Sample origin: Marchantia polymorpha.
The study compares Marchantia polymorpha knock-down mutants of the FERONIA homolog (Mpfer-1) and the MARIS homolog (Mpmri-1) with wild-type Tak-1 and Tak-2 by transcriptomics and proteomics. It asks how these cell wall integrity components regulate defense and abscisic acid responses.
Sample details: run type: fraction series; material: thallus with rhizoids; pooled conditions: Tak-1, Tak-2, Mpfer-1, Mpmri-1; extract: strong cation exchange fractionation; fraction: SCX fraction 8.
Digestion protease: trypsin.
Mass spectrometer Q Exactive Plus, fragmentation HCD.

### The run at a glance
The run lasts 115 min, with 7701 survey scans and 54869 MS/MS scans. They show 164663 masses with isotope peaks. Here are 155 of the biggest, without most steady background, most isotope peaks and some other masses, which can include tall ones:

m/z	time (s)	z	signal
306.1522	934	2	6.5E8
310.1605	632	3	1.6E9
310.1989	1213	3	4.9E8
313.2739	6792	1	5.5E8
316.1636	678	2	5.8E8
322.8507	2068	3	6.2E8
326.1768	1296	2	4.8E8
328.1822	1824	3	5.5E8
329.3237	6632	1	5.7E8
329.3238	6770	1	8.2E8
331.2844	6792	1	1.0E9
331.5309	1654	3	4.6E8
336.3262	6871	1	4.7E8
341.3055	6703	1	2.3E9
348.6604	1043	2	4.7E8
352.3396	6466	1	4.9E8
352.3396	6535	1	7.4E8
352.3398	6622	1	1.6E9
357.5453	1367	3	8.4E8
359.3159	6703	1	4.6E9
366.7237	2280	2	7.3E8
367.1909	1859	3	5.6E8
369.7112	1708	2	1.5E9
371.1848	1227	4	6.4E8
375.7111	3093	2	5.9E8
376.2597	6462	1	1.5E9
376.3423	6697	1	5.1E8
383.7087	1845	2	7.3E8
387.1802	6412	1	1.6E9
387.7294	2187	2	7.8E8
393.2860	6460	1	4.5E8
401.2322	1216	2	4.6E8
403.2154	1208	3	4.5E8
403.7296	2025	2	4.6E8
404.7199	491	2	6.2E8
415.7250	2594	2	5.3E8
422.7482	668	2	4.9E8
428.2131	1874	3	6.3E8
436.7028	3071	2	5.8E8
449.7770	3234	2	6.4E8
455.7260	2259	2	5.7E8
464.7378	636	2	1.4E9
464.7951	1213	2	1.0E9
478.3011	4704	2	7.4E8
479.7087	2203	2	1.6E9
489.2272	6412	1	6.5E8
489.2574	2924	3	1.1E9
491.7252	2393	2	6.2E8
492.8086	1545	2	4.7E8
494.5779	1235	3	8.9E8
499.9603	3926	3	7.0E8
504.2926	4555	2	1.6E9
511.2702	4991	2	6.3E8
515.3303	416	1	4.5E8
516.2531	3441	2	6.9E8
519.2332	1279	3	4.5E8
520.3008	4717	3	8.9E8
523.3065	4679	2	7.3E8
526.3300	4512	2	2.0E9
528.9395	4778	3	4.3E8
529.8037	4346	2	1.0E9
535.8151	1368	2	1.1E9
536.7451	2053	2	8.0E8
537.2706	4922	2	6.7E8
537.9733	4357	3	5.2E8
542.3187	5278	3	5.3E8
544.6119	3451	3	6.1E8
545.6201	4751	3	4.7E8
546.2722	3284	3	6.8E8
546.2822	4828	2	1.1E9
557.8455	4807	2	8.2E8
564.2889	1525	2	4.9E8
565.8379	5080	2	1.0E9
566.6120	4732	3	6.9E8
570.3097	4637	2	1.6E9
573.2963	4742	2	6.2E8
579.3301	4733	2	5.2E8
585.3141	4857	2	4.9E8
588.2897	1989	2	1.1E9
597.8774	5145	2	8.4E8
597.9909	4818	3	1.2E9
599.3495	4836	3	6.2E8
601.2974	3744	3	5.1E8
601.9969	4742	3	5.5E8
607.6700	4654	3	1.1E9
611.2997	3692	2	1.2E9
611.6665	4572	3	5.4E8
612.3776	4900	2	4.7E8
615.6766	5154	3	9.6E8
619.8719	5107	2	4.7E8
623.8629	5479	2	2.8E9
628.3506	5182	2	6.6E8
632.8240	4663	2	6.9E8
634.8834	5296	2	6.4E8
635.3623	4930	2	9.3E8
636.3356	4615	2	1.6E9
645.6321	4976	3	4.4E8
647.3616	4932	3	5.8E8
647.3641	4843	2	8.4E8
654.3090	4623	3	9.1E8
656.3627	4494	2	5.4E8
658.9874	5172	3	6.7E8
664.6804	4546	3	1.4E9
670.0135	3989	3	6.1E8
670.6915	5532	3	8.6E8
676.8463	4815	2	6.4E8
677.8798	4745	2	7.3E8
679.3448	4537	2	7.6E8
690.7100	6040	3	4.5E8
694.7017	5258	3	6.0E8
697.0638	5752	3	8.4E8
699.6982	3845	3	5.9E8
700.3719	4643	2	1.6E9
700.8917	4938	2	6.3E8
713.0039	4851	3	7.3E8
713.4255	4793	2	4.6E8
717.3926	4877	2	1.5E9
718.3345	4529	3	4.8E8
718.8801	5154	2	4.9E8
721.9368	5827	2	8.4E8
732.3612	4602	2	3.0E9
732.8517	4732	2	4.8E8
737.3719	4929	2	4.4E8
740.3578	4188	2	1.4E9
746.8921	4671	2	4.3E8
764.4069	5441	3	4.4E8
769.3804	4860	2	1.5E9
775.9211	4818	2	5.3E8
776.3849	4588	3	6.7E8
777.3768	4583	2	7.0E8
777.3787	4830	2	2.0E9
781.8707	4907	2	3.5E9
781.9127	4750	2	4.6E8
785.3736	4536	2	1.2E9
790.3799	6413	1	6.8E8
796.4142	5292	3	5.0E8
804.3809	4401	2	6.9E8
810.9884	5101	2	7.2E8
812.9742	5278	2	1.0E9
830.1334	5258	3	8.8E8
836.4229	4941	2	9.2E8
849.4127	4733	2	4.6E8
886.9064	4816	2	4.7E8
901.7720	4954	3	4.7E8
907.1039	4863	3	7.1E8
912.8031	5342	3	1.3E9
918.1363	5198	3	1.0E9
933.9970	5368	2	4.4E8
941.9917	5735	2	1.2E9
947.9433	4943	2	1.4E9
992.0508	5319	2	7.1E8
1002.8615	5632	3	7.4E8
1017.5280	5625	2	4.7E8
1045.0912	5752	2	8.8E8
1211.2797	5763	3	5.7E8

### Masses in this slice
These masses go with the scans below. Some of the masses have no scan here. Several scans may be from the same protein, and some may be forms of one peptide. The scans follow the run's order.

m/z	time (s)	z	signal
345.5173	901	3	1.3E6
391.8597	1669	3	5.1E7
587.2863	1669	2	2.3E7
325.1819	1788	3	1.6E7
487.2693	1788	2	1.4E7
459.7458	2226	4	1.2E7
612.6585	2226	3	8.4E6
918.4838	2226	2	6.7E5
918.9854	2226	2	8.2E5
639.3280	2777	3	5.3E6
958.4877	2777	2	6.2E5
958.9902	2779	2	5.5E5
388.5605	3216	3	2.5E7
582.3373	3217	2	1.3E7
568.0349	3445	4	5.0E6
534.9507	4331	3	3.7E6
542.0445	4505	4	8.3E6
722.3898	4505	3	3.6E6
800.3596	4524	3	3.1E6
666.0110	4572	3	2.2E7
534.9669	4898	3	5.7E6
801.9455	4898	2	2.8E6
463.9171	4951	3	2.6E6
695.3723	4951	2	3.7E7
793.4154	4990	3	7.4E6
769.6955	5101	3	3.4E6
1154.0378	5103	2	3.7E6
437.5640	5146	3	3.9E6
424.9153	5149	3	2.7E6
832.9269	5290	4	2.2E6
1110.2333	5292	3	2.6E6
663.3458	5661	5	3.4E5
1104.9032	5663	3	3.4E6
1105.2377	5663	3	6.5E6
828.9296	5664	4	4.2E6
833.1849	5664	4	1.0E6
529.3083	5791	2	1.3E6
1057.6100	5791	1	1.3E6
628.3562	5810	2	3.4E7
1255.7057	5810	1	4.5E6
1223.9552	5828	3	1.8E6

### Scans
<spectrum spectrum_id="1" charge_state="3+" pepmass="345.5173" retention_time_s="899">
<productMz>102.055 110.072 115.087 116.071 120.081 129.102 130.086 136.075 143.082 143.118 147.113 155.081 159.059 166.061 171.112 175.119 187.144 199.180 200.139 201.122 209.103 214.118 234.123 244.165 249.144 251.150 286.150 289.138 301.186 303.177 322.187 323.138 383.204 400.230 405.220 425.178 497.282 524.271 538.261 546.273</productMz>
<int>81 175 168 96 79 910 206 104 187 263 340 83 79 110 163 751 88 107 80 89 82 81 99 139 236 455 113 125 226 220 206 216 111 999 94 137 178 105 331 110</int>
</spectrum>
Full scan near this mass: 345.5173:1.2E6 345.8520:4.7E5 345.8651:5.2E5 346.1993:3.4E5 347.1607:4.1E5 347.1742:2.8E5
Fragment annotation:
175.119: y1 +R
303.177: y2 +Q
400.230: y3 +P
497.282: y4 +P
249.144: y4(2+)
251.150: b2 +LH
322.187: b3 +A
538.261: b5 +TD
286.150: y2-NH3
383.204: y3-NH3
405.220: b4-H2O
209.103: internal HA
425.178: internal HATD
110.072: imm(H)
Peptide: LHATDPPQR, probability 99%

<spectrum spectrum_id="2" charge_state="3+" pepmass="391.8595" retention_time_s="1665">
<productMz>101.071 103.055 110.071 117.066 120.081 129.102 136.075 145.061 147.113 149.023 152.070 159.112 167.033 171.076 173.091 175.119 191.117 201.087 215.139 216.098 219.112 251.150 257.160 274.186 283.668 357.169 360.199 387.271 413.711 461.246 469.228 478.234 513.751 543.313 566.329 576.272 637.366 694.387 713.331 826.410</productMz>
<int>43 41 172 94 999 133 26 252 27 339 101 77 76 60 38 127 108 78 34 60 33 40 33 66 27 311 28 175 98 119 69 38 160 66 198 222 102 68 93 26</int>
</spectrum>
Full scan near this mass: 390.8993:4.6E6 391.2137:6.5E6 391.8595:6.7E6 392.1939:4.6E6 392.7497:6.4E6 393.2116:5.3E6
Fragment annotation:
175.119: y1 +R
360.199: y3 +AN
576.272: y5 +DT
826.410: y7 +LH
413.711: y7(2+)
478.234: y8(2+) +E
513.751: y9(2+) +A
219.112: b2 +FA
713.331: b6
357.169: b6(2+)
469.228: y8-H2O(2+)
191.117: a2
173.091: internal TA
201.087: internal AE
251.150: internal LH
110.071: imm(H)
120.081: imm(F)
Peptide: FAELHDTANR, probability 99%

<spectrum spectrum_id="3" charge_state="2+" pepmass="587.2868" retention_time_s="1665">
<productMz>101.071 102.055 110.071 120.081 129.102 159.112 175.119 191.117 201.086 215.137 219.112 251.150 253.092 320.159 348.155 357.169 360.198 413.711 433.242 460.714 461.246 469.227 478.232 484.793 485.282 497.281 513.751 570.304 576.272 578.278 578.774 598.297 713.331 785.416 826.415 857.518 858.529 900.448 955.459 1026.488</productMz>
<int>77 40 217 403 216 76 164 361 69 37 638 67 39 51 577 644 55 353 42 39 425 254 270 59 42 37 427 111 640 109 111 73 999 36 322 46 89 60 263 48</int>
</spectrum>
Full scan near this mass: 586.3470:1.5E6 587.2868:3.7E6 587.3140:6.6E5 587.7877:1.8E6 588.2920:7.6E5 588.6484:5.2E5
The same neutral mass as scan 2, in a different charge state and at about the same time. Shared peaks include that scan's b6(2+), y1, y3, y5, y7, y7(2+), y8(2+) and y9(2+).
Fragment annotation:
175.119: y1 +R
360.198: y3 +AN
576.272: y5 +DT
826.415: y7 +LH
413.711: y7(2+)
955.459: y8 +E
478.232: y8(2+)
1026.488: y9 +A
513.751: y9(2+)
219.112: b2 +FA
348.155: b3 +E
598.297: b5 +LH
713.331: b6 +D
357.169: b6(2+)
469.227: y8-H2O(2+)
191.117: a2
320.159: a3
570.304: a5
578.278: prec-H2O(2+)
578.774: prec-NH3(2+)
201.086: internal AE
251.150: internal LH
253.092: internal HD
102.055: imm(E)
110.071: imm(H)
120.081: imm(F)
Peptide: FAELHDTANR, probability 99%

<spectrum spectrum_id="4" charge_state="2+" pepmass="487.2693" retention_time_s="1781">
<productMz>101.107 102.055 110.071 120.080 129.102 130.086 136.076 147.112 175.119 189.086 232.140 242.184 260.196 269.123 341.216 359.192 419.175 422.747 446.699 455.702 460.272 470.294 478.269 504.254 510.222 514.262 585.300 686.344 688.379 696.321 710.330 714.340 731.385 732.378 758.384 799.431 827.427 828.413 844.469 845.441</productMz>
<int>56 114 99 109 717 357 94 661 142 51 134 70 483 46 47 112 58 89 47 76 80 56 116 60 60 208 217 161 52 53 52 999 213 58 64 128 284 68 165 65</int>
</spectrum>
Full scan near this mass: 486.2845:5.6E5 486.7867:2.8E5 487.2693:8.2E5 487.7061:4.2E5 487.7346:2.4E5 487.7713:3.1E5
Fragment annotation:
147.112: y1 +K
260.196: y2 +L
460.272: y4 +AE
688.379: y6 +LD
422.747: y7(2+) +R
514.262: b4
585.300: b5 +A
714.340: b6 +E
827.427: b7 +L
129.102: y1-H2O
130.086: y1-NH3
242.184: y2-H2O
269.123: b2-NH3
696.321: b6-H2O
102.055: a1
686.344: a6
799.431: a7
478.269: prec-H2O(2+)
101.107: imm(K)
Peptide: ERLDAELK, probability 99%

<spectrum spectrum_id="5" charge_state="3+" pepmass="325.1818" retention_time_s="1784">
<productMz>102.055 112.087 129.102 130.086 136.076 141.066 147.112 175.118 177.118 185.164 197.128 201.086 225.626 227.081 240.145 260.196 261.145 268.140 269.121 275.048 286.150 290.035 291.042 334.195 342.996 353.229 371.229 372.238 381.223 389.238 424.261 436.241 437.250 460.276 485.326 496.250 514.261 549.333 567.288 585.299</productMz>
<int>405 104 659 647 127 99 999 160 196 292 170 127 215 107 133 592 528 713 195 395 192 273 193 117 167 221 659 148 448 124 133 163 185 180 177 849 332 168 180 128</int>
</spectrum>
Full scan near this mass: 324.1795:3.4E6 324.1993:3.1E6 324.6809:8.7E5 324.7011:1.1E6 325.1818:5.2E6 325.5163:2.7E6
Same neutral mass as scan 4, at another charge and at about the same time. The peaks in common include scan 4's b4, b5, y1, y2 and y4.
Fragment annotation:
147.112: y1 +K
260.196: y2 +L
389.238: y3 +E
460.276: y4 +A
286.150: b2 +ER
514.261: b4 +LD
585.299: b5 +A
129.102: y1-H2O
130.086: y1-NH3
371.229: y3-H2O
268.140: b2-H2O
269.121: b2-NH3
381.223: b3-H2O
496.250: b4-H2O
567.288: b5-H2O
102.055: a1
201.086: internal AE
112.087: imm(R-NH3)
Peptide: ERLDAELK, probability 99%

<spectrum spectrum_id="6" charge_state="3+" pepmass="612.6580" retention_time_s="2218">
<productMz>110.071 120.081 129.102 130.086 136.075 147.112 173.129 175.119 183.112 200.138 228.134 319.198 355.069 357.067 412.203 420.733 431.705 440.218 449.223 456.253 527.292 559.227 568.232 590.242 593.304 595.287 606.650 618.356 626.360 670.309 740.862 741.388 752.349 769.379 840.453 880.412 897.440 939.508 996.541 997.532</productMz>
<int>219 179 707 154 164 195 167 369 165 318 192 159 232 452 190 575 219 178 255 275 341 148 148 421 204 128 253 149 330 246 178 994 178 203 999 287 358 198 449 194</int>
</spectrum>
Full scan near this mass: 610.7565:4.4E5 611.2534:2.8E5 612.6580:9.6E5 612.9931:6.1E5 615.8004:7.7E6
Fragment annotation:
147.112: y1 +K
319.198: y3 +AT
456.253: y4 +H
527.292: y5 +A
626.360: y6 +V
741.388: y7 +D
840.453: y8 +V
420.733: y8(2+)
939.508: y9 +V
996.541: y10 +G
740.862: y15(2+)
228.134: b2 +QV
769.379: b7
897.440: b9 +AG
449.223: b9(2+)
129.102: y1-H2O
130.086: y1-NH3
752.349: b7-NH3
412.203: b8-NH3(2+)
880.412: b9-NH3
440.218: b9-H2O(2+)
200.138: a2
606.650: prec-H2O(3+)
110.071: imm(H)
Peptide: QVKPSDNAGVVDVAHATK, probability 99%

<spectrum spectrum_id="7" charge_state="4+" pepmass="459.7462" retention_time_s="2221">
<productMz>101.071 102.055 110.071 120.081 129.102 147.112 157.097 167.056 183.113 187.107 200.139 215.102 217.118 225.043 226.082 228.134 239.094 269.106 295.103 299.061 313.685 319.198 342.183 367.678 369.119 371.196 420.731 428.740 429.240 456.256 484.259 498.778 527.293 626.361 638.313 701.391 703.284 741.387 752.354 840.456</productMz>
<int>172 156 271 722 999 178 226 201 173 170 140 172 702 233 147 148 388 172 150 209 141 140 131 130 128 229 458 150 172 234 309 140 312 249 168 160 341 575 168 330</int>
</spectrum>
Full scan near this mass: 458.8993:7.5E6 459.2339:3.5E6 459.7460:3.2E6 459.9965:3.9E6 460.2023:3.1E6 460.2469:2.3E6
The same neutral mass as scan 6, at another charge and at about the same time. Recurring here: that scan's y1, y3, y4, y5, y6, y7, y8 and y8(2+).
Fragment annotation:
147.112: y1 +K
319.198: y3 +AT
456.256: y4 +H
527.293: y5 +A
626.361: y6 +V
313.685: y6(2+)
741.387: y7 +D
371.196: y7(2+)
840.456: y8 +V
420.731: y8(2+)
498.778: y10(2+) +GV
228.134: b2 +QV
129.102: y1-H2O
638.313: b6-NH3
752.354: b7-NH3
101.071: a1
200.139: a2
110.071: imm(H)
Peptide: QVKPSDNAGVVDVAHATK, probability 99%

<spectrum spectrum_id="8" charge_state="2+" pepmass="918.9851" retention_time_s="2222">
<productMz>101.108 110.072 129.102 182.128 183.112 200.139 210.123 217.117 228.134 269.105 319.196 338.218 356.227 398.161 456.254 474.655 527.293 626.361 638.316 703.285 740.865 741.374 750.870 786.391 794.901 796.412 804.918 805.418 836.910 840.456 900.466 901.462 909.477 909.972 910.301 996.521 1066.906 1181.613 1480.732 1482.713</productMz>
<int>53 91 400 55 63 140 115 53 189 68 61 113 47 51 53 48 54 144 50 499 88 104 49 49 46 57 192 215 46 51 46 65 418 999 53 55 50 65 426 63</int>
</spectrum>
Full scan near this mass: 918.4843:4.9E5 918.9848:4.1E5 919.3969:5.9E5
Fragment annotation:
319.196: y3 +ATK
456.254: y4 +H
527.293: y5 +A
626.361: y6 +V
840.456: y8 +VD
1181.613: y12
1480.732: y15 +PSD
740.865: y15(2+)
804.918: y16(2+) +K
228.134: b2 +QV
356.227: b3 +K
996.521: b10
794.901: b16(2+)
129.102: y1-H2O
796.412: y16-NH3(2+)
210.123: b2-H2O
338.218: b3-H2O
638.316: b6-NH3
750.870: b15-NH3(2+)
786.391: b16-NH3(2+)
836.910: b17-NH3(2+)
200.139: a2
909.477: prec-H2O(2+)
909.972: prec-NH3(2+)
101.108: imm(K)
110.072: imm(H)
805.418: y16(2+)+i
Peptide: QVKPSDNAGVVDVAHATK isolated at M+1, probability 99%

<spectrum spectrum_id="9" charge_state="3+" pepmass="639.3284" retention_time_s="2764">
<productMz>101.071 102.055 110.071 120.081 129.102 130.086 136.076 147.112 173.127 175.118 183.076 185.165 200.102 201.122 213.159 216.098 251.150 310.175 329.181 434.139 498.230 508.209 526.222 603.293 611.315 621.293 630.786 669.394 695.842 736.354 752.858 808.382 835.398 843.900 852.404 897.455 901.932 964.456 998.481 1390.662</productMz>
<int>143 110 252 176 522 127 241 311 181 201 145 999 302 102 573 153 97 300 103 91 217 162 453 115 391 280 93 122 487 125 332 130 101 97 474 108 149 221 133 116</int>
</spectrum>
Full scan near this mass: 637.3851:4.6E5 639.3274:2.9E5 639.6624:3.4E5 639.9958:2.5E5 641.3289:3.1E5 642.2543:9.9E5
Fragment annotation:
147.112: y1 +K
310.175: y2 +Y
897.455: y7
998.481: y8 +T
1390.662: y12
695.842: y12(2+)
752.858: y13(2+) +N
852.404: y15(2+) +AQ
901.932: y16(2+) +V
213.159: b2 +IV
129.102: y1-H2O
130.086: y1-NH3
808.382: y14-NH3(2+)
843.900: y15-NH3(2+)
185.165: a2
173.127: internal TV-CO
200.102: internal AQ
201.122: internal TV
329.181: internal TVQ
101.071: imm(Q)
110.071: imm(H)
136.076: imm(Y)
Peptide: IVAQNPTGHTC(+57.02)TVQVYK, probability 99%

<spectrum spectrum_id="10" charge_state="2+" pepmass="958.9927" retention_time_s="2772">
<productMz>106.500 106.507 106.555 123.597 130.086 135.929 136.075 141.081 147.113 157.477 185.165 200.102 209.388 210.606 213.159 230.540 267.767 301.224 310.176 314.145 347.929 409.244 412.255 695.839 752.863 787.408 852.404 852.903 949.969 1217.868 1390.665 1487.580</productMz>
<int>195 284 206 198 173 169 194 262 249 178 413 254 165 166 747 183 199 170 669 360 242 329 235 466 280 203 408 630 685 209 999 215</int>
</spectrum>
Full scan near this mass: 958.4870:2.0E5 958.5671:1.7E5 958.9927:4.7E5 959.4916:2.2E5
Fragment annotation:
147.113: y1 +K
310.176: y2 +Y
409.244: y3 +V
1390.665: y12
695.839: y12(2+)
752.863: y13(2+) +N
852.404: y15(2+) +AQ
213.159: b2 +IV
412.255: b4 +AQ
130.086: y1-NH3
185.165: a2
949.969: prec-NH3(2+)
200.102: internal AQ
314.145: internal AQN
136.075: imm(Y)
852.903: y15(2+)+i
Peptide: IVAQNPTGHTC(+57.02)TVQVYK isolated at M+1, probability 90%

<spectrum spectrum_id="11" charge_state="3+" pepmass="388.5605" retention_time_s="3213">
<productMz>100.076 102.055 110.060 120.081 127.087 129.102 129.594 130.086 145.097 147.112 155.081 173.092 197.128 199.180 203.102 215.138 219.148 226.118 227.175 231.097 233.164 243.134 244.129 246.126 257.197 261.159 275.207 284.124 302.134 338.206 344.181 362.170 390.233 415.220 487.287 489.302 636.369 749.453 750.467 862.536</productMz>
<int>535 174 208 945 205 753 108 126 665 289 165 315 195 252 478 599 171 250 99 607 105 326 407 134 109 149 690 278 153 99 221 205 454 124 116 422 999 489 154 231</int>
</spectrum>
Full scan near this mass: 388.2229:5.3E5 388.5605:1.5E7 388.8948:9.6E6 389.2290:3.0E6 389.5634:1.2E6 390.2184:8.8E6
Fragment annotation:
147.112: y1 +K
275.207: y2 +K
390.233: y3 +D
489.302: y4 +V
636.369: y5 +F
749.453: y6 +I
862.536: y7 +L
173.092: b2 +AT
302.134: b3 +E
415.220: b4 +L
129.102: y1-H2O
130.086: y1-NH3
257.197: y2-H2O
129.594: y2-NH3(2+)
487.287: y8-H2O(2+)
155.081: b2-H2O
284.124: b3-H2O
145.097: a2
199.180: internal LI-CO
203.102: internal TE-CO
215.138: internal EL-CO
227.175: internal LI
231.097: internal TE
233.164: internal IF-CO
243.134: internal EL
244.129: internal DK
261.159: internal IF
344.181: internal TEL
362.170: internal FVD
102.055: imm(E)
120.081: imm(F)
Peptide: ATELIFVDKK, probability 99%

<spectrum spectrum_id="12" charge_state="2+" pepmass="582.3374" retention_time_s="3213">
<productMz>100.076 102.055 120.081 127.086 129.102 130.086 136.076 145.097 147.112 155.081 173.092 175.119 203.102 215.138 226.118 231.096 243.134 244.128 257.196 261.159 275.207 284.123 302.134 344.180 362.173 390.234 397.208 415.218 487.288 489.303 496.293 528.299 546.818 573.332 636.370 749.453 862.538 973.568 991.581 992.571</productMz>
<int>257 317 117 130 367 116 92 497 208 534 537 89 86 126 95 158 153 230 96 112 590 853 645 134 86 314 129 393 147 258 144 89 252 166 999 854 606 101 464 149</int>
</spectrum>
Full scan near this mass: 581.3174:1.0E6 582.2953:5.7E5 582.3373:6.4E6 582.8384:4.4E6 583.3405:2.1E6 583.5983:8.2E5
The same neutral mass as scan 11, at another charge and at about the same time. Shared peaks include scan 11's b4, y1, y2, y3, y4, y5, y6 and y7.
Fragment annotation:
147.112: y1 +K
275.207: y2 +K
390.234: y3 +D
489.303: y4 +V
636.370: y5 +F
749.453: y6 +I
862.538: y7 +L
991.581: y8 +E
496.293: y8(2+)
546.818: y9(2+) +T
173.092: b2 +AT
302.134: b3 +E
415.218: b4 +L
528.299: b5 +I
129.102: y1-H2O
130.086: y1-NH3
257.196: y2-H2O
973.568: y8-H2O
487.288: y8-H2O(2+)
155.081: b2-H2O
284.123: b3-H2O
397.208: b4-H2O
145.097: a2
573.332: prec-H2O(2+)
203.102: internal TE-CO
215.138: internal EL-CO
231.096: internal TE
243.134: internal EL
244.128: internal DK
261.159: internal IF
344.180: internal TEL
362.173: internal FVD
102.055: imm(E)
120.081: imm(F)
Peptide: ATELIFVDKK, probability 99%

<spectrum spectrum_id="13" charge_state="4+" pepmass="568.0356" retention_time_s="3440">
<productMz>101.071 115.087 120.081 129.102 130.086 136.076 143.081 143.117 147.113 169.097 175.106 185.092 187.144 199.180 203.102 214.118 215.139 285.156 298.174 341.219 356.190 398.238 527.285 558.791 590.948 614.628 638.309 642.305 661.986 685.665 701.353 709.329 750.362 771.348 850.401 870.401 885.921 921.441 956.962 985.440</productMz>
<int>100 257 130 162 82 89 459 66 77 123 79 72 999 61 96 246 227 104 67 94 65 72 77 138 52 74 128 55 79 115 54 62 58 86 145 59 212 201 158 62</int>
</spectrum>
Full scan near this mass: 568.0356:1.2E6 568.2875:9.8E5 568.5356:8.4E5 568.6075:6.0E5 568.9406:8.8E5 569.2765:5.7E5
Fragment annotation:
147.113: y1 +K
341.219: y3 +PP
398.238: y4 +G
527.285: y5 +E
642.305: y6 +D
771.348: y7 +E
985.440: y9 +DV
750.362: y13(2+)
850.401: y15(2+) +AE
885.921: y16(2+) +A
590.948: y16(3+)
921.441: y17(2+) +A
614.628: y17(3+)
956.962: y18(2+) +A
638.309: y18(3+)
661.986: y19(3+) +A
685.665: y20(3+) +A
215.139: b2 +TL
129.102: y1-H2O
130.086: y1-NH3
187.144: a2
115.087: internal AA-CO
143.081: internal AA
214.118: internal AAA
285.156: internal AAAA
Peptide: TLAAAAAAEKEKEDVEDEGPPK, probability 99%

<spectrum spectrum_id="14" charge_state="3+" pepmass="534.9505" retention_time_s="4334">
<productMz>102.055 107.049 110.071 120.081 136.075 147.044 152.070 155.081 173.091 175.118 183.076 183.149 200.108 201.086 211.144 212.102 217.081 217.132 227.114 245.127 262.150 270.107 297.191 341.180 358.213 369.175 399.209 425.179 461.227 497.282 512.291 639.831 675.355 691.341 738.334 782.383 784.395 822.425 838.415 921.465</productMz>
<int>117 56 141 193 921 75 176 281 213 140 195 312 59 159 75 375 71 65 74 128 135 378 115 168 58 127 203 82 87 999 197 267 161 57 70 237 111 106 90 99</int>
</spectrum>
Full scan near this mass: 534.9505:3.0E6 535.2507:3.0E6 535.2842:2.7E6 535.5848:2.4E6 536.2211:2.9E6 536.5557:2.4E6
Fragment annotation:
175.118: y1 +R
497.282: y4 +PPQ
784.395: y7 +ATD
461.227: y8(2+) +H
639.831: y11(2+) +PFL
212.102: b3 +GGP
358.213: internal LPF
425.179: internal HATD
110.071: imm(H)
120.081: imm(F)
Peptide: GGPLPFLHATDPPQR, probability 90%

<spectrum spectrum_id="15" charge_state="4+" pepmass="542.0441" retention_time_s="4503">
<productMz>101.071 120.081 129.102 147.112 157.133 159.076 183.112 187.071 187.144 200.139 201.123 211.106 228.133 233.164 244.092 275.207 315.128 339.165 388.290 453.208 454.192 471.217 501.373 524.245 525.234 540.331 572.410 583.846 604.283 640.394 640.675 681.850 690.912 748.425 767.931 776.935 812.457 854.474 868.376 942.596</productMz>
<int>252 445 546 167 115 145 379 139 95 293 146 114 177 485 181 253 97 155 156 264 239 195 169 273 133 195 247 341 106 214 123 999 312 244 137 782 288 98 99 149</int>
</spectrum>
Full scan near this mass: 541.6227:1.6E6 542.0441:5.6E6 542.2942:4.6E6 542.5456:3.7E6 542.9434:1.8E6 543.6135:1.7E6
Fragment annotation:
147.112: y1 +K
275.207: y2 +K
388.290: y3 +I
501.373: y4 +L
572.410: y5 +A
942.596: y9
540.331: y10(2+) +H
583.846: y11(2+) +S
640.394: y12(2+) +L
690.912: y13(2+) +T
748.425: y14(2+) +D
776.935: y15(2+) +G
812.457: y16(2+) +A
228.133: b2 +QV
471.217: b4 +QD
129.102: y1-H2O
767.931: y15-H2O(2+)
211.106: b2-NH3
339.165: b3-NH3
453.208: b4-H2O
454.192: b4-NH3
524.245: b5-H2O
525.234: b5-NH3
868.376: b9-H2O
101.071: a1
200.139: a2
159.076: internal DA-CO
183.112: internal LS-H2O
187.071: internal DA
201.123: internal LS
244.092: internal QD
315.128: internal QDA
Peptide: QVQDAAGDTLSHADALALIKK, probability 99%

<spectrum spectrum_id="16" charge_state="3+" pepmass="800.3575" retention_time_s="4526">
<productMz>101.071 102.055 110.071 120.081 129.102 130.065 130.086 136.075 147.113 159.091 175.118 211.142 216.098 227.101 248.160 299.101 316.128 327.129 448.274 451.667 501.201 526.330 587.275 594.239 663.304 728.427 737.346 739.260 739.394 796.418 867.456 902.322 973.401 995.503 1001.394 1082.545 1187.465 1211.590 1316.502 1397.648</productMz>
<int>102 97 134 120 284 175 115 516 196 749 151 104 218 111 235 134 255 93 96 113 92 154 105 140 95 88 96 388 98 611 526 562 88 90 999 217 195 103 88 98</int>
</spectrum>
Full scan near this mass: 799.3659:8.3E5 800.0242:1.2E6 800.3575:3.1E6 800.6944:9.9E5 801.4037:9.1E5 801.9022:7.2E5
Fragment annotation: no ion series assigned
Peptide: unidentified

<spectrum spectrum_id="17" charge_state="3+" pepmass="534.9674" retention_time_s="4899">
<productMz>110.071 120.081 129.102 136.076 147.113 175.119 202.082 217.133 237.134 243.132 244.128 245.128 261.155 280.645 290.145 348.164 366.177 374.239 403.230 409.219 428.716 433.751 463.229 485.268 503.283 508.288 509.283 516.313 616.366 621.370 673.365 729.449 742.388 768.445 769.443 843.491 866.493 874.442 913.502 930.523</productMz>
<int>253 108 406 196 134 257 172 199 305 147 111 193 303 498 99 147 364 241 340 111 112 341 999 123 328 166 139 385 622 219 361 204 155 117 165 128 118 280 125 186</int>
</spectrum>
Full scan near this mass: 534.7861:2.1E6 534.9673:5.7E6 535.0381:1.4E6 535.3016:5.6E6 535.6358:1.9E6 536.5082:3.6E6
Fragment annotation:
147.113: y1 +K
261.155: y2 +N
374.239: y3 +L
503.283: y4 +E
616.366: y5 +L
729.449: y6 +L
843.491: y7 +N
930.523: y8 +S
237.134: b2 +HV
366.177: b3 +E
463.229: b4 +P
280.645: b5(2+) +P
673.365: b6 +L
874.442: b8 +SN
129.102: y1-H2O
244.128: y2-NH3
485.268: y4-H2O
913.502: y8-NH3
348.164: b3-H2O
742.388: b7-H2O
428.716: b8-H2O(2+)
202.082: internal SN
243.132: internal LE
110.071: imm(H)
Peptide: HVEPPLSNLLELNK, probability 99%

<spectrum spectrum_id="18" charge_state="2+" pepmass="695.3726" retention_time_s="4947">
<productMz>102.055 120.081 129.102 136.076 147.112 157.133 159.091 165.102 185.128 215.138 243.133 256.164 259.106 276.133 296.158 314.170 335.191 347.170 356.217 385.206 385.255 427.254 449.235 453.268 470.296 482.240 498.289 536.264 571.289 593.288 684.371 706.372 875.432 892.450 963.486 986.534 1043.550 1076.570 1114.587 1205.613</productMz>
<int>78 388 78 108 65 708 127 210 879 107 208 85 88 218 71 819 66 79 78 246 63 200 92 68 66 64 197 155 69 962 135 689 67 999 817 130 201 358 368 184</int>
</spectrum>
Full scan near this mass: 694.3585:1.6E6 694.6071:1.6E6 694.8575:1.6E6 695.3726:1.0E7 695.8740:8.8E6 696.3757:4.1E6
Fragment annotation:
147.112: y1 +K
335.191: y3 +ST
449.235: y4 +N
536.264: y5 +S
593.288: y6 +G
706.372: y7 +L
892.450: y8 +W
963.486: y9 +A
1076.570: y10 +L
1205.613: y11 +E
185.128: b2 +AL
314.170: b3 +E
427.254: b4 +L
498.289: b5 +A
684.371: b6 +W
129.102: y1-H2O
296.158: b3-H2O
157.133: a2
470.296: a5
215.138: internal LE-CO
243.133: internal LE
356.217: internal LEL
102.055: imm(E)
159.091: imm(W)
Peptide: ALELAWLGSNSTK, probability 99%

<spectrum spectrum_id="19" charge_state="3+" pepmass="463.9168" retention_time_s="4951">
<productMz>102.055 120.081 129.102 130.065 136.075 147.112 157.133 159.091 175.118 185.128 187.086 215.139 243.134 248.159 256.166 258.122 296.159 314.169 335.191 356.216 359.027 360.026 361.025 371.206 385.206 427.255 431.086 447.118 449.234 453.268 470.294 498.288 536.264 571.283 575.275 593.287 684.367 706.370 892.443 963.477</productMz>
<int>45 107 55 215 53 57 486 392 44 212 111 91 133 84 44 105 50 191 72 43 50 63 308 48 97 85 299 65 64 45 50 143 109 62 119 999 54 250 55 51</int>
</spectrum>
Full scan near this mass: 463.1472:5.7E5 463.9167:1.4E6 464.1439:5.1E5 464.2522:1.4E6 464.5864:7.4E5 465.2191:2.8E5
The same neutral mass as scan 18, in a different charge state and at about the same time. Recurring here: that scan's y1, y3, y4, y5, y6, y7, y8 and y9.
Fragment annotation:
147.112: y1 +K
248.159: y2 +T
335.191: y3 +S
449.234: y4 +N
536.264: y5 +S
593.287: y6 +G
706.370: y7 +L
892.443: y8 +W
963.477: y9 +A
185.128: b2 +AL
314.169: b3 +E
427.255: b4 +L
498.288: b5 +A
684.367: b6 +W
129.102: y1-H2O
575.275: y6-H2O
296.159: b3-H2O
157.133: a2
470.294: a5
215.139: internal LE-CO
243.134: internal LE
258.122: internal AW
356.216: internal LEL
371.206: internal LAW
102.055: imm(E)
159.091: imm(W)
Peptide: ALELAWLGSNSTK, probability 99%

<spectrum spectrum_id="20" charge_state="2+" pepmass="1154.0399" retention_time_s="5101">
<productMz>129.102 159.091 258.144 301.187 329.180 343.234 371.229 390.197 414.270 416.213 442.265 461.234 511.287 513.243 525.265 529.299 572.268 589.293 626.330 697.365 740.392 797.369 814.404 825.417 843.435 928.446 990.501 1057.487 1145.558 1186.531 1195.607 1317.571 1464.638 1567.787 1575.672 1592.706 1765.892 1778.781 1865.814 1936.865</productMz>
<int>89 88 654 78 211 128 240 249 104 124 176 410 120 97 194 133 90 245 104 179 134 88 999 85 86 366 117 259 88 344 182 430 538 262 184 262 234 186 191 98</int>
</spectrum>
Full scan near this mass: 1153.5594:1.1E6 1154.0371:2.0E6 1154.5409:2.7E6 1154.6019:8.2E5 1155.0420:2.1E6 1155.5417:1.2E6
Fragment annotation:
390.197: y3 +NEK
461.234: y4 +A
589.293: y5 +Q
814.404: y7 +PQ
928.446: y8 +N
1057.487: y9 +E
1186.531: y10 +E
1317.571: y11 +M
1464.638: y12 +F
1592.706: y13 +Q
1778.781: y14 +W
1865.814: y15 +S
258.144: b3 +SGL
371.229: b4 +I
442.265: b5 +A
529.299: b6 +S
843.435: b8 +WQ
990.501: b9 +F
129.102: y1-H2O
572.268: y5-NH3
1575.672: y13-NH3
511.287: b6-H2O
697.365: b7-H2O
825.417: b8-H2O
343.234: a4
414.270: a5
159.091: imm(W)
Peptide: SGLIASWQFMEENPQQANEK, probability 99%

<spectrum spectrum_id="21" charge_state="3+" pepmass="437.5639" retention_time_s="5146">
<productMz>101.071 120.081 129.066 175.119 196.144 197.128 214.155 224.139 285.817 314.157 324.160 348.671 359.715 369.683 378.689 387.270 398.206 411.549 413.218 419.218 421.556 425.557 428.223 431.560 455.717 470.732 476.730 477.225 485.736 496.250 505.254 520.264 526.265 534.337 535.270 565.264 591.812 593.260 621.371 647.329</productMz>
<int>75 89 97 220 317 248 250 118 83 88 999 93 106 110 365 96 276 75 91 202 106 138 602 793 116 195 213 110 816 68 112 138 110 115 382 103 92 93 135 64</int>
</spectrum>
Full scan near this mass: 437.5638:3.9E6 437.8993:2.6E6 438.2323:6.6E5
Fragment annotation:
175.119: y1 +R
387.270: y3 +LV
534.337: y4 +F
621.371: y5 +S
359.715: y6(2+) +P
485.736: y8(2+) +D(+37.95)V
324.160: y8(3+)
535.270: y9(2+) +V
591.812: y10(2+) +I
593.260: b5
476.730: y8-H2O(2+)
477.225: y8-NH3(2+)
526.265: y9-H2O(2+)
224.139: b2-H2O
101.071: a1
214.155: a2
565.264: a5
431.560: prec-H2O(3+)
197.128: internal VP
120.081: imm(F)
Peptide: QIVDVPSFLVR with a calcium ion in place of two protons (+37.947 Da) (unlocalised), probability 90%

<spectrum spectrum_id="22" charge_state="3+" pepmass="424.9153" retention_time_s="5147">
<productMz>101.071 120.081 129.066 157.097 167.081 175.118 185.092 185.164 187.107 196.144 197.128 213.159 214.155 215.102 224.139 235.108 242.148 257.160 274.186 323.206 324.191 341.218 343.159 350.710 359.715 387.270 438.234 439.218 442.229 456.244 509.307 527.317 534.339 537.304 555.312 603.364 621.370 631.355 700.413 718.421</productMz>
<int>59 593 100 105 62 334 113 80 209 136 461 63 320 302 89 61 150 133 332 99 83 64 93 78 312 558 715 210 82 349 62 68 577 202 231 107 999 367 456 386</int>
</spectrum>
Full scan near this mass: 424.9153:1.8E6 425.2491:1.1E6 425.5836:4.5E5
Relative to scan 21, this peptide measures about 37.95 Da lighter. Shared peaks include that scan's y1, y3, y4, y5 and y6(2+). Shifted by that mass: that scan's b5 to 555.312.
Fragment annotation:
175.118: y1 +R
274.186: y2 +V
387.270: y3 +L
534.339: y4 +F
621.370: y5 +S
718.421: y6 +P
359.715: y6(2+)
242.148: b2 +QI
341.218: b3 +V
456.244: b4 +D
555.312: b5 +V
257.160: y2-NH3
603.364: y5-H2O
700.413: y6-H2O
350.710: y6-H2O(2+)
224.139: b2-H2O
323.206: b3-H2O
324.191: b3-NH3
438.234: b4-H2O
439.218: b4-NH3
537.304: b5-H2O
101.071: a1
214.155: a2
527.317: a5
157.097: internal PS-CO
167.081: internal PS-H2O
185.092: internal PS
185.164: internal IV-CO
187.107: internal VD-CO
197.128: internal VP
213.159: internal IV
215.102: internal VD
235.108: internal SF
120.081: imm(F)
Peptide: QIVDVPSFLVR, probability 99%

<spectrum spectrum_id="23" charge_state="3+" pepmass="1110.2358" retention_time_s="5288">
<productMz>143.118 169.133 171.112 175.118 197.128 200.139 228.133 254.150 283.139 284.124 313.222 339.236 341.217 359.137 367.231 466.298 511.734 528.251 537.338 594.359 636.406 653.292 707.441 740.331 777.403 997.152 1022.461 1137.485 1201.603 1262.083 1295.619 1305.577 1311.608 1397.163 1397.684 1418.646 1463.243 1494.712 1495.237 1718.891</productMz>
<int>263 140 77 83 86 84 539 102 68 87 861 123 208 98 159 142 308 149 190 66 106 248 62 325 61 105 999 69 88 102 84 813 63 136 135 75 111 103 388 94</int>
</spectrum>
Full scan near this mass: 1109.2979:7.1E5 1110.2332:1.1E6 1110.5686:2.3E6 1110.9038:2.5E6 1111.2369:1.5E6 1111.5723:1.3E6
Fragment annotation:
175.118: y1 +R
528.251: y4 +SHE
740.331: y6 +PD
1022.461: y9 +PGQ
511.734: y9(2+)
1137.485: y10 +D
1305.577: y12 +PA
653.292: y12(2+)
1262.083: y23(2+)
171.112: b2 +LG
228.133: b3 +G
341.217: b4 +I
537.338: b6 +PV
594.359: b7 +G
707.441: b8 +I
143.118: a2
200.139: a3
313.222: a4
169.133: internal PV-CO
197.128: internal PV
254.150: internal PVG
283.139: internal PGQ
284.124: internal PAD
367.231: internal GIPV
466.298: internal PVGIV
Peptide: LGGIPVGIVAVETQTVM(+15.99)QTIPADPGQPDSHER, probability 90%

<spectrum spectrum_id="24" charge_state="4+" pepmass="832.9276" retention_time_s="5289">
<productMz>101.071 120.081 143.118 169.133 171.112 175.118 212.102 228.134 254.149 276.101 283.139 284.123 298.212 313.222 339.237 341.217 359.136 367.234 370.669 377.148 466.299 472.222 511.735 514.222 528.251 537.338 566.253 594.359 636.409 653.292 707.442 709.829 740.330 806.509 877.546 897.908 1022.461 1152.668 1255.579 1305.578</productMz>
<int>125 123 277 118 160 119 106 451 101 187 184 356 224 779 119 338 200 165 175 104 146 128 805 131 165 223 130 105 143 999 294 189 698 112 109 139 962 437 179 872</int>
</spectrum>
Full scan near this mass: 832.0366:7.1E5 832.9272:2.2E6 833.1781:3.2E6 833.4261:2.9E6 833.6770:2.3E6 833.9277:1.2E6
The same neutral mass as scan 23, at another charge and at about the same time. Recurring here: that scan's b8, y1, y4, y6, y9, y9(2+), y12 and y12(2+).
Fragment annotation:
175.118: y1 +R
528.251: y4 +SHE
740.330: y6 +PD
370.669: y6(2+)
1022.461: y9 +PGQ
511.735: y9(2+)
1305.578: y12 +PAD
653.292: y12(2+)
709.829: y13(2+) +I
897.908: y16(2+) +M(+15.99)QT
171.112: b2 +LG
228.134: b3 +G
341.217: b4 +I
537.338: b6 +PV
594.359: b7 +G
707.442: b8 +I
806.509: b9 +V
877.546: b10 +A
143.118: a2
313.222: a4
254.149: internal PVG
276.101: internal M(+15.99)Q
283.139: internal PGQ
284.123: internal PAD
359.136: internal M(+15.99)QT-H2O
367.234: internal GIPV
377.148: internal M(+15.99)QT
466.299: internal PVGIV
566.253: internal PADPGQ
101.071: imm(Q)
Peptide: LGGIPVGIVAVETQTVM(+15.99)QTIPADPGQPDSHER, probability 90%

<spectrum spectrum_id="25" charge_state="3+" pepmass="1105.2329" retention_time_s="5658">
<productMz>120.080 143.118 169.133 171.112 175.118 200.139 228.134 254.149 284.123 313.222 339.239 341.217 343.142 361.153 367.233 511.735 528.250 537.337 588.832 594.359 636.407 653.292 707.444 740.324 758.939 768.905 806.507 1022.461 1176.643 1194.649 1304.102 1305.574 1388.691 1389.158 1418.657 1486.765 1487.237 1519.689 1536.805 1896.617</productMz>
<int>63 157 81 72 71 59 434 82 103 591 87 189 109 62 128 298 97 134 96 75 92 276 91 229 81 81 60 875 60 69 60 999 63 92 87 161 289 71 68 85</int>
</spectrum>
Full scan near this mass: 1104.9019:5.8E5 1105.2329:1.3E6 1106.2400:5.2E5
Fragment annotation:
175.118: y1 +R
528.250: y4 +SHE
740.324: y6 +PD
1022.461: y9 +PGQ
511.735: y9(2+)
1305.574: y12 +PAD
653.292: y12(2+)
1418.657: y13 +I
1389.158: y26(2+)
1487.237: y28(2+) +PV
171.112: b2 +LG
228.134: b3 +G
341.217: b4 +I
537.337: b6 +PV
594.359: b7 +G
707.444: b8 +I
806.507: b9 +V
143.118: a2
200.139: a3
313.222: a4
254.149: internal PVG
284.123: internal PAD
367.233: internal GIPV
Peptide: LGGIPVGIVAVETQTVMQ(+0.98)TIPADPGQPDSHER, probability 40%; else LGGIPVGIVAVETQ(+0.98)TVMQTIPADPGQPDSHER, probability 40%; else LGGIPVGIVAVETQTVMQTIPADPGQPDSHER isolated at M+1, probability 10%

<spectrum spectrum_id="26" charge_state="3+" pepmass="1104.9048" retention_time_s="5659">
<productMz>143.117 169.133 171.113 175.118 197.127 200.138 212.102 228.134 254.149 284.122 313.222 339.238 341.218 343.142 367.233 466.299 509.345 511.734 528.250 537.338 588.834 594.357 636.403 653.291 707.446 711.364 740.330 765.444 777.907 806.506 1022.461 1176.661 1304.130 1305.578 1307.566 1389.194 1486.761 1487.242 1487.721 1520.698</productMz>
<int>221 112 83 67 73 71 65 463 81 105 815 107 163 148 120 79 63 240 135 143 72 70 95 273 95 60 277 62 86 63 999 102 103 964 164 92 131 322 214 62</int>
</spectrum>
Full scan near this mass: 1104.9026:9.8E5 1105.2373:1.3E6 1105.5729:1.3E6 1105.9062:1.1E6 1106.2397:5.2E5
Compared with scan 24, this peptide measures about 15.99 Da lighter. The peaks in common include scan 24's b9, y1, y4, y6, y9, y9(2+), y12 and y12(2+).
Fragment annotation:
175.118: y1 +R
528.250: y4 +SHE
740.330: y6 +PD
1022.461: y9 +PGQ
511.734: y9(2+)
1305.578: y12 +PAD
653.291: y12(2+)
171.113: b2 +LG
228.134: b3 +G
341.218: b4 +I
537.338: b6 +PV
594.357: b7 +G
707.446: b8 +I
806.506: b9 +V
143.117: a2
200.138: a3
313.222: a4
509.345: a6
169.133: internal PV-CO
197.127: internal PV
254.149: internal PVG
284.122: internal PAD
367.233: internal GIPV
466.299: internal PVGIV
Peptide: LGGIPVGIVAVETQTVMQTIPADPGQPDSHER, probability 90%

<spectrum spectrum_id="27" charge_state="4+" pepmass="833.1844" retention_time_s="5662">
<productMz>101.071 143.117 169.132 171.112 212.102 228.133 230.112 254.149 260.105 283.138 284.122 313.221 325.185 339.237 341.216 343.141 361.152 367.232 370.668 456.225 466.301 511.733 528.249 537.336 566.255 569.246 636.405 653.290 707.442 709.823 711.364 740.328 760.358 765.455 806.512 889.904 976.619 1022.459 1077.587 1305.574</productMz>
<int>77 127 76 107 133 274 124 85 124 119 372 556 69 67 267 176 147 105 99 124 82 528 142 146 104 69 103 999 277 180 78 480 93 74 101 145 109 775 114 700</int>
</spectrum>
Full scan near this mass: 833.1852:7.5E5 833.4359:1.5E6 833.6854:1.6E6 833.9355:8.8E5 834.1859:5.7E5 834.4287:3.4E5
Fragment annotation:
528.249: y4
740.328: y6 +PD
370.668: y6(2+)
1022.459: y9 +PGQ
511.733: y9(2+)
569.246: y10(2+) +D
1305.574: y12 +PA
653.290: y12(2+)
760.358: y14(2+) +TI
171.112: b2 +LG
228.133: b3 +G
341.216: b4 +I
537.336: b6 +PV
707.442: b8 +GI
806.512: b9 +V
976.619: b11 +AV
143.117: a2
313.221: a4
212.102: internal TQ-H2O
230.112: internal TQ
254.149: internal PVG
283.138: internal PGQ
284.122: internal PAD
325.185: internal GGIP
367.232: internal GIPV
466.301: internal PVGIV
566.255: internal PADPGQ
101.071: imm(Q)
Peptide: LGGIPVGIVAVETQTVM(+15.99)QTIPADPGQPDSHER isolated at M+1, probability 85%

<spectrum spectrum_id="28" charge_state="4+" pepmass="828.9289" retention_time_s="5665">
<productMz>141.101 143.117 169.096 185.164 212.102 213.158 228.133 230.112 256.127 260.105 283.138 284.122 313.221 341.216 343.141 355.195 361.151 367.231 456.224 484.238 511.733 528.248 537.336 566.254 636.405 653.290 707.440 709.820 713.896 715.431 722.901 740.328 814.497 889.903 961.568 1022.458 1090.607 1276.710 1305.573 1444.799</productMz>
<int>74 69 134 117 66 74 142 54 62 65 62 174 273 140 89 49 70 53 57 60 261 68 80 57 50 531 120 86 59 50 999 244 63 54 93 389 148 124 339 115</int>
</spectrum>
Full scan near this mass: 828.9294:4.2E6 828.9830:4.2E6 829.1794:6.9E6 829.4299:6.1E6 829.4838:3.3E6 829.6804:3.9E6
The same neutral mass as scan 26, in a different charge state and at about the same time. Recurring here: that scan's b6, b8, y4, y6, y9, y9(2+), y12 and y12(2+).
Fragment annotation:
528.248: y4
740.328: y6 +PD
1022.458: y9 +PGQ
511.733: y9(2+)
1305.573: y12 +PAD
653.290: y12(2+)
889.903: y16(2+)
228.133: b3 +LGG
341.216: b4 +I
537.336: b6 +PV
707.440: b8 +GI
143.117: a2
313.221: a4
141.101: internal PA-CO
169.096: internal PA
185.164: internal IV-CO
212.102: internal TQ-H2O
213.158: internal IV
230.112: internal TQ
260.105: internal MQ
283.138: internal PGQ
284.122: internal PAD
343.141: internal MQT-H2O
361.151: internal MQT
367.231: internal GIPV
566.254: internal PADPGQ
Peptide: LGGIPVGIVAVETQTVMQTIPADPGQPDSHER, probability 90%

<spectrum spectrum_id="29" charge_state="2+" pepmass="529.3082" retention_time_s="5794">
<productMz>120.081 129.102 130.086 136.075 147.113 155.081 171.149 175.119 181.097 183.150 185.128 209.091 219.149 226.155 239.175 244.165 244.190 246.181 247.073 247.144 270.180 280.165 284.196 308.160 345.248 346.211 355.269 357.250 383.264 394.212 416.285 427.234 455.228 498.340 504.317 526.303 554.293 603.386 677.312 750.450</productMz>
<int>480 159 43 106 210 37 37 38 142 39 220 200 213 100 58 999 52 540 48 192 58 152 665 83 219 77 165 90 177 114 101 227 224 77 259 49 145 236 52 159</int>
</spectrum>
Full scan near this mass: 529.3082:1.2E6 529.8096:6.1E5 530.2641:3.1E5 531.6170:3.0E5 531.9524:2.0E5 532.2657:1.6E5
Fragment annotation:
147.113: y1 +K
244.165: y2 +P
357.250: y3 +I
504.317: y4 +F
603.386: y5 +V
750.450: y6 +F
209.091: b2 +(-17.03)-QP
308.160: b3 +V
455.228: b4 +F
554.293: b5 +V
129.102: y1-H2O
130.086: y1-NH3
226.155: y2-H2O
181.097: a2
280.165: a3
427.234: a4
526.303: a5
219.149: internal VF-CO
247.144: internal VF
346.211: internal VFV
394.212: internal FVF
120.081: imm(F)
Peptide: (-17.03)-QPVFVFIPK, probability 99%

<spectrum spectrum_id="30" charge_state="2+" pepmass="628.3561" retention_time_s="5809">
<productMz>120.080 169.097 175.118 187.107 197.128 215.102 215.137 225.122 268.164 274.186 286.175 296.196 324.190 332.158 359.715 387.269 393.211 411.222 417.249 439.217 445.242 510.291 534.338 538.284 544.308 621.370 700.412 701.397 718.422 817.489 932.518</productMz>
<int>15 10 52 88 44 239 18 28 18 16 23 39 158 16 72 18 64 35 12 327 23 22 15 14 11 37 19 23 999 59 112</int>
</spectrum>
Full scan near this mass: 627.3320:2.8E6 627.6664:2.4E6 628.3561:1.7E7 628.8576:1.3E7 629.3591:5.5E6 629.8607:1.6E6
Relative to scan 22, the neutral mass is about 17.03 Da lighter. Shared peaks include that scan's y1, y2, y3, y4, y5, y6 and y6(2+). Shifted by that mass: scan 22's b2 to 225.122, b3 to 324.190, b4 to 439.217, b5 to 538.284.
Fragment annotation:
175.118: y1 +R
274.186: y2 +V
387.269: y3 +L
534.338: y4 +F
621.370: y5 +S
718.422: y6 +P
359.715: y6(2+)
817.489: y7 +V
932.518: y8 +D
225.122: b2 +(-17.03)-QI
324.190: b3 +V
439.217: b4 +D
538.284: b5 +V
700.412: y6-H2O
701.397: y6-NH3
197.128: a2
296.196: a3
411.222: a4
510.291: a5
187.107: internal VD-CO
215.102: internal VD
332.158: internal PSF
445.242: internal PSFL
544.308: internal PSFLV
120.080: imm(F)
Peptide: (-17.03)-QIVDVPSFLVR, probability 99%

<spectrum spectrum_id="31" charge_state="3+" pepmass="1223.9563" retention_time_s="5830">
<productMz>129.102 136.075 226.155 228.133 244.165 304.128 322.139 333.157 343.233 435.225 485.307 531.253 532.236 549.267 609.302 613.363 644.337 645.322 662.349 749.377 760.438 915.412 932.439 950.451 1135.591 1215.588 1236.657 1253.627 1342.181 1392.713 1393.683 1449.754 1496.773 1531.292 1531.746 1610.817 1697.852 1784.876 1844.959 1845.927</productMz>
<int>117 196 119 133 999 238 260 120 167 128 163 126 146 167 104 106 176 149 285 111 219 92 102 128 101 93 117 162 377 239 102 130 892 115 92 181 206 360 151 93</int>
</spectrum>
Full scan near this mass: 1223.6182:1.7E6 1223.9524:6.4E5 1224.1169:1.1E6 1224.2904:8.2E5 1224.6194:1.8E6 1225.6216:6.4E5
Fragment annotation:
644.337: y6
1342.181: y24(2+)
333.157: b3 +GFQ
609.302: b5 +YL
1392.713: b24(2+)
136.075: imm(Y)
Peptide: GFQYLYLTPEDYQLISTSVVSHEIQLPSGEVR isolated at M+1, probability 60%

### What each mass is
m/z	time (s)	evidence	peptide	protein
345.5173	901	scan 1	LHATDPPQR	Uncharacterized protein (A0A176WL04)
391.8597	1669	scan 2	FAELHDTANR	Uncharacterized protein (A0A176WL04)
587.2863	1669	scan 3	FAELHDTANR	Uncharacterized protein (A0A176WL04)
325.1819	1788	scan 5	ERLDAELK	Uncharacterized protein (A0A176WT10)
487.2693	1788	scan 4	ERLDAELK	Uncharacterized protein (A0A176WT10)
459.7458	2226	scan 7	QVKPSDNAGVVDVAHATK	Uncharacterized protein (A0A176WL04)
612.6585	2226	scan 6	QVKPSDNAGVVDVAHATK	Uncharacterized protein (A0A176WL04)
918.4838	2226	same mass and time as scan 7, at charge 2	QVKPSDNAGVVDVAHATK	Uncharacterized protein (A0A176WL04)
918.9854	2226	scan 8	QVKPSDNAGVVDVAHATK isolated at M+1	Uncharacterized protein (A0A176WL04)
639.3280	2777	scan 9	IVAQNPTGHTC(+57.02)TVQVYK	Uncharacterized protein (A0A176WL04)
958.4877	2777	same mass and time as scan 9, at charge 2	IVAQNPTGHTC(+57.02)TVQVYK	Uncharacterized protein (A0A176WL04)
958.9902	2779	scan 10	IVAQNPTGHTC(+57.02)TVQVYK isolated at M+1	Uncharacterized protein (A0A176WL04)
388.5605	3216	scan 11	ATELIFVDKK	Uncharacterized protein (A0A176WL04)
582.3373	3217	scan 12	ATELIFVDKK	Uncharacterized protein (A0A176WL04)
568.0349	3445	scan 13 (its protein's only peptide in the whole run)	TLAAAAAAEKEKEDVEDEGPPK	Uncharacterized protein (A0AAF6AW17) (rests on one peptide)
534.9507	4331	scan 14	GGPLPFLHATDPPQR	Uncharacterized protein (A0A176WL04)
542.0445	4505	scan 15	QVQDAAGDTLSHADALALIKK	Uncharacterized protein (A0A176WL04)
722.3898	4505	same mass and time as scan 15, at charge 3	QVQDAAGDTLSHADALALIKK	Uncharacterized protein (A0A176WL04)
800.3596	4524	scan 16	not assigned	-
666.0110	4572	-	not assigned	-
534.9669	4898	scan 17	HVEPPLSNLLELNK	Uncharacterized protein (A0A176WL04)
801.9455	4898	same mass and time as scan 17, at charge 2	HVEPPLSNLLELNK	Uncharacterized protein (A0A176WL04)
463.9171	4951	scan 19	ALELAWLGSNSTK	Uncharacterized protein (A0A176WL04)
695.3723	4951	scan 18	ALELAWLGSNSTK	Uncharacterized protein (A0A176WL04)
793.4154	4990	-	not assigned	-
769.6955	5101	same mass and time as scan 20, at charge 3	SGLIASWQFMEENPQQANEK	Uncharacterized protein (A0A176WL04)
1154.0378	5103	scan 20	SGLIASWQFMEENPQQANEK	Uncharacterized protein (A0A176WL04)
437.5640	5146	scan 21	QIVDVPSFLVR plus a calcium ion in place of two protons (+37.947 Da), site not determined	Uncharacterized protein (A0A176WT10)
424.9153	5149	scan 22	QIVDVPSFLVR	Uncharacterized protein (A0A176WT10)
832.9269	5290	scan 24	LGGIPVGIVAVETQTVM(+15.99)QTIPADPGQPDSHER	Uncharacterized protein (A0A176WL04)
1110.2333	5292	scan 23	LGGIPVGIVAVETQTVM(+15.99)QTIPADPGQPDSHER	Uncharacterized protein (A0A176WL04)
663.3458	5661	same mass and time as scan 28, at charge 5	LGGIPVGIVAVETQTVMQTIPADPGQPDSHER	Uncharacterized protein (A0A176WL04)
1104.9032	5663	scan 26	LGGIPVGIVAVETQTVMQTIPADPGQPDSHER	Uncharacterized protein (A0A176WL04)
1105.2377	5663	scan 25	LGGIPVGIVAVETQTVMQ(+0.98)TIPADPGQPDSHER (uncertain)	Uncharacterized protein (A0A176WL04)
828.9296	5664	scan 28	LGGIPVGIVAVETQTVMQTIPADPGQPDSHER	Uncharacterized protein (A0A176WL04)
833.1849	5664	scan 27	LGGIPVGIVAVETQTVM(+15.99)QTIPADPGQPDSHER isolated at M+1	Uncharacterized protein (A0A176WL04)
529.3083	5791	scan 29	(-17.03)-QPVFVFIPK	Uncharacterized protein (A0A176WL04)
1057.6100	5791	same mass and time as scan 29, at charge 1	(-17.03)-QPVFVFIPK	Uncharacterized protein (A0A176WL04)
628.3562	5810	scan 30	(-17.03)-QIVDVPSFLVR	Uncharacterized protein (A0A176WT10)
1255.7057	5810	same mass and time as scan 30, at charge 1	(-17.03)-QIVDVPSFLVR	Uncharacterized protein (A0A176WT10)
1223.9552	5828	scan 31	GFQYLYLTPEDYQLISTSVVSHEIQLPSGEVR isolated at M+1 (uncertain)	Uncharacterized protein (A0A176WL04), if the peptide is right

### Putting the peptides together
- Scans 1, 2, 3, 6, 7, 8, 9, 10, 11, 12, 14, 15, 17, 18, 19, 20, 23, 24, 25, 26, 27, 28 and 29: 12 peptides of Uncharacterized protein (AXG93_399s1250, A0A176WL04). These scans cover residues 1095-1114, 1258-1271, 1311-1328, 1429-1445, 1508-1520, 1529-1538, 1806-1820, 1873-1904, 1971-1979, 2079-2088 and 2124-2144 of its 2243 residues. Scan 31 may belong here too.
- Scans 4, 5, 21, 22 and 30: 2 peptides of Uncharacterized protein (AXG93_1154s1090, A0A176WT10). These scans cover residues 24-31 and 141-151 of its 198 residues.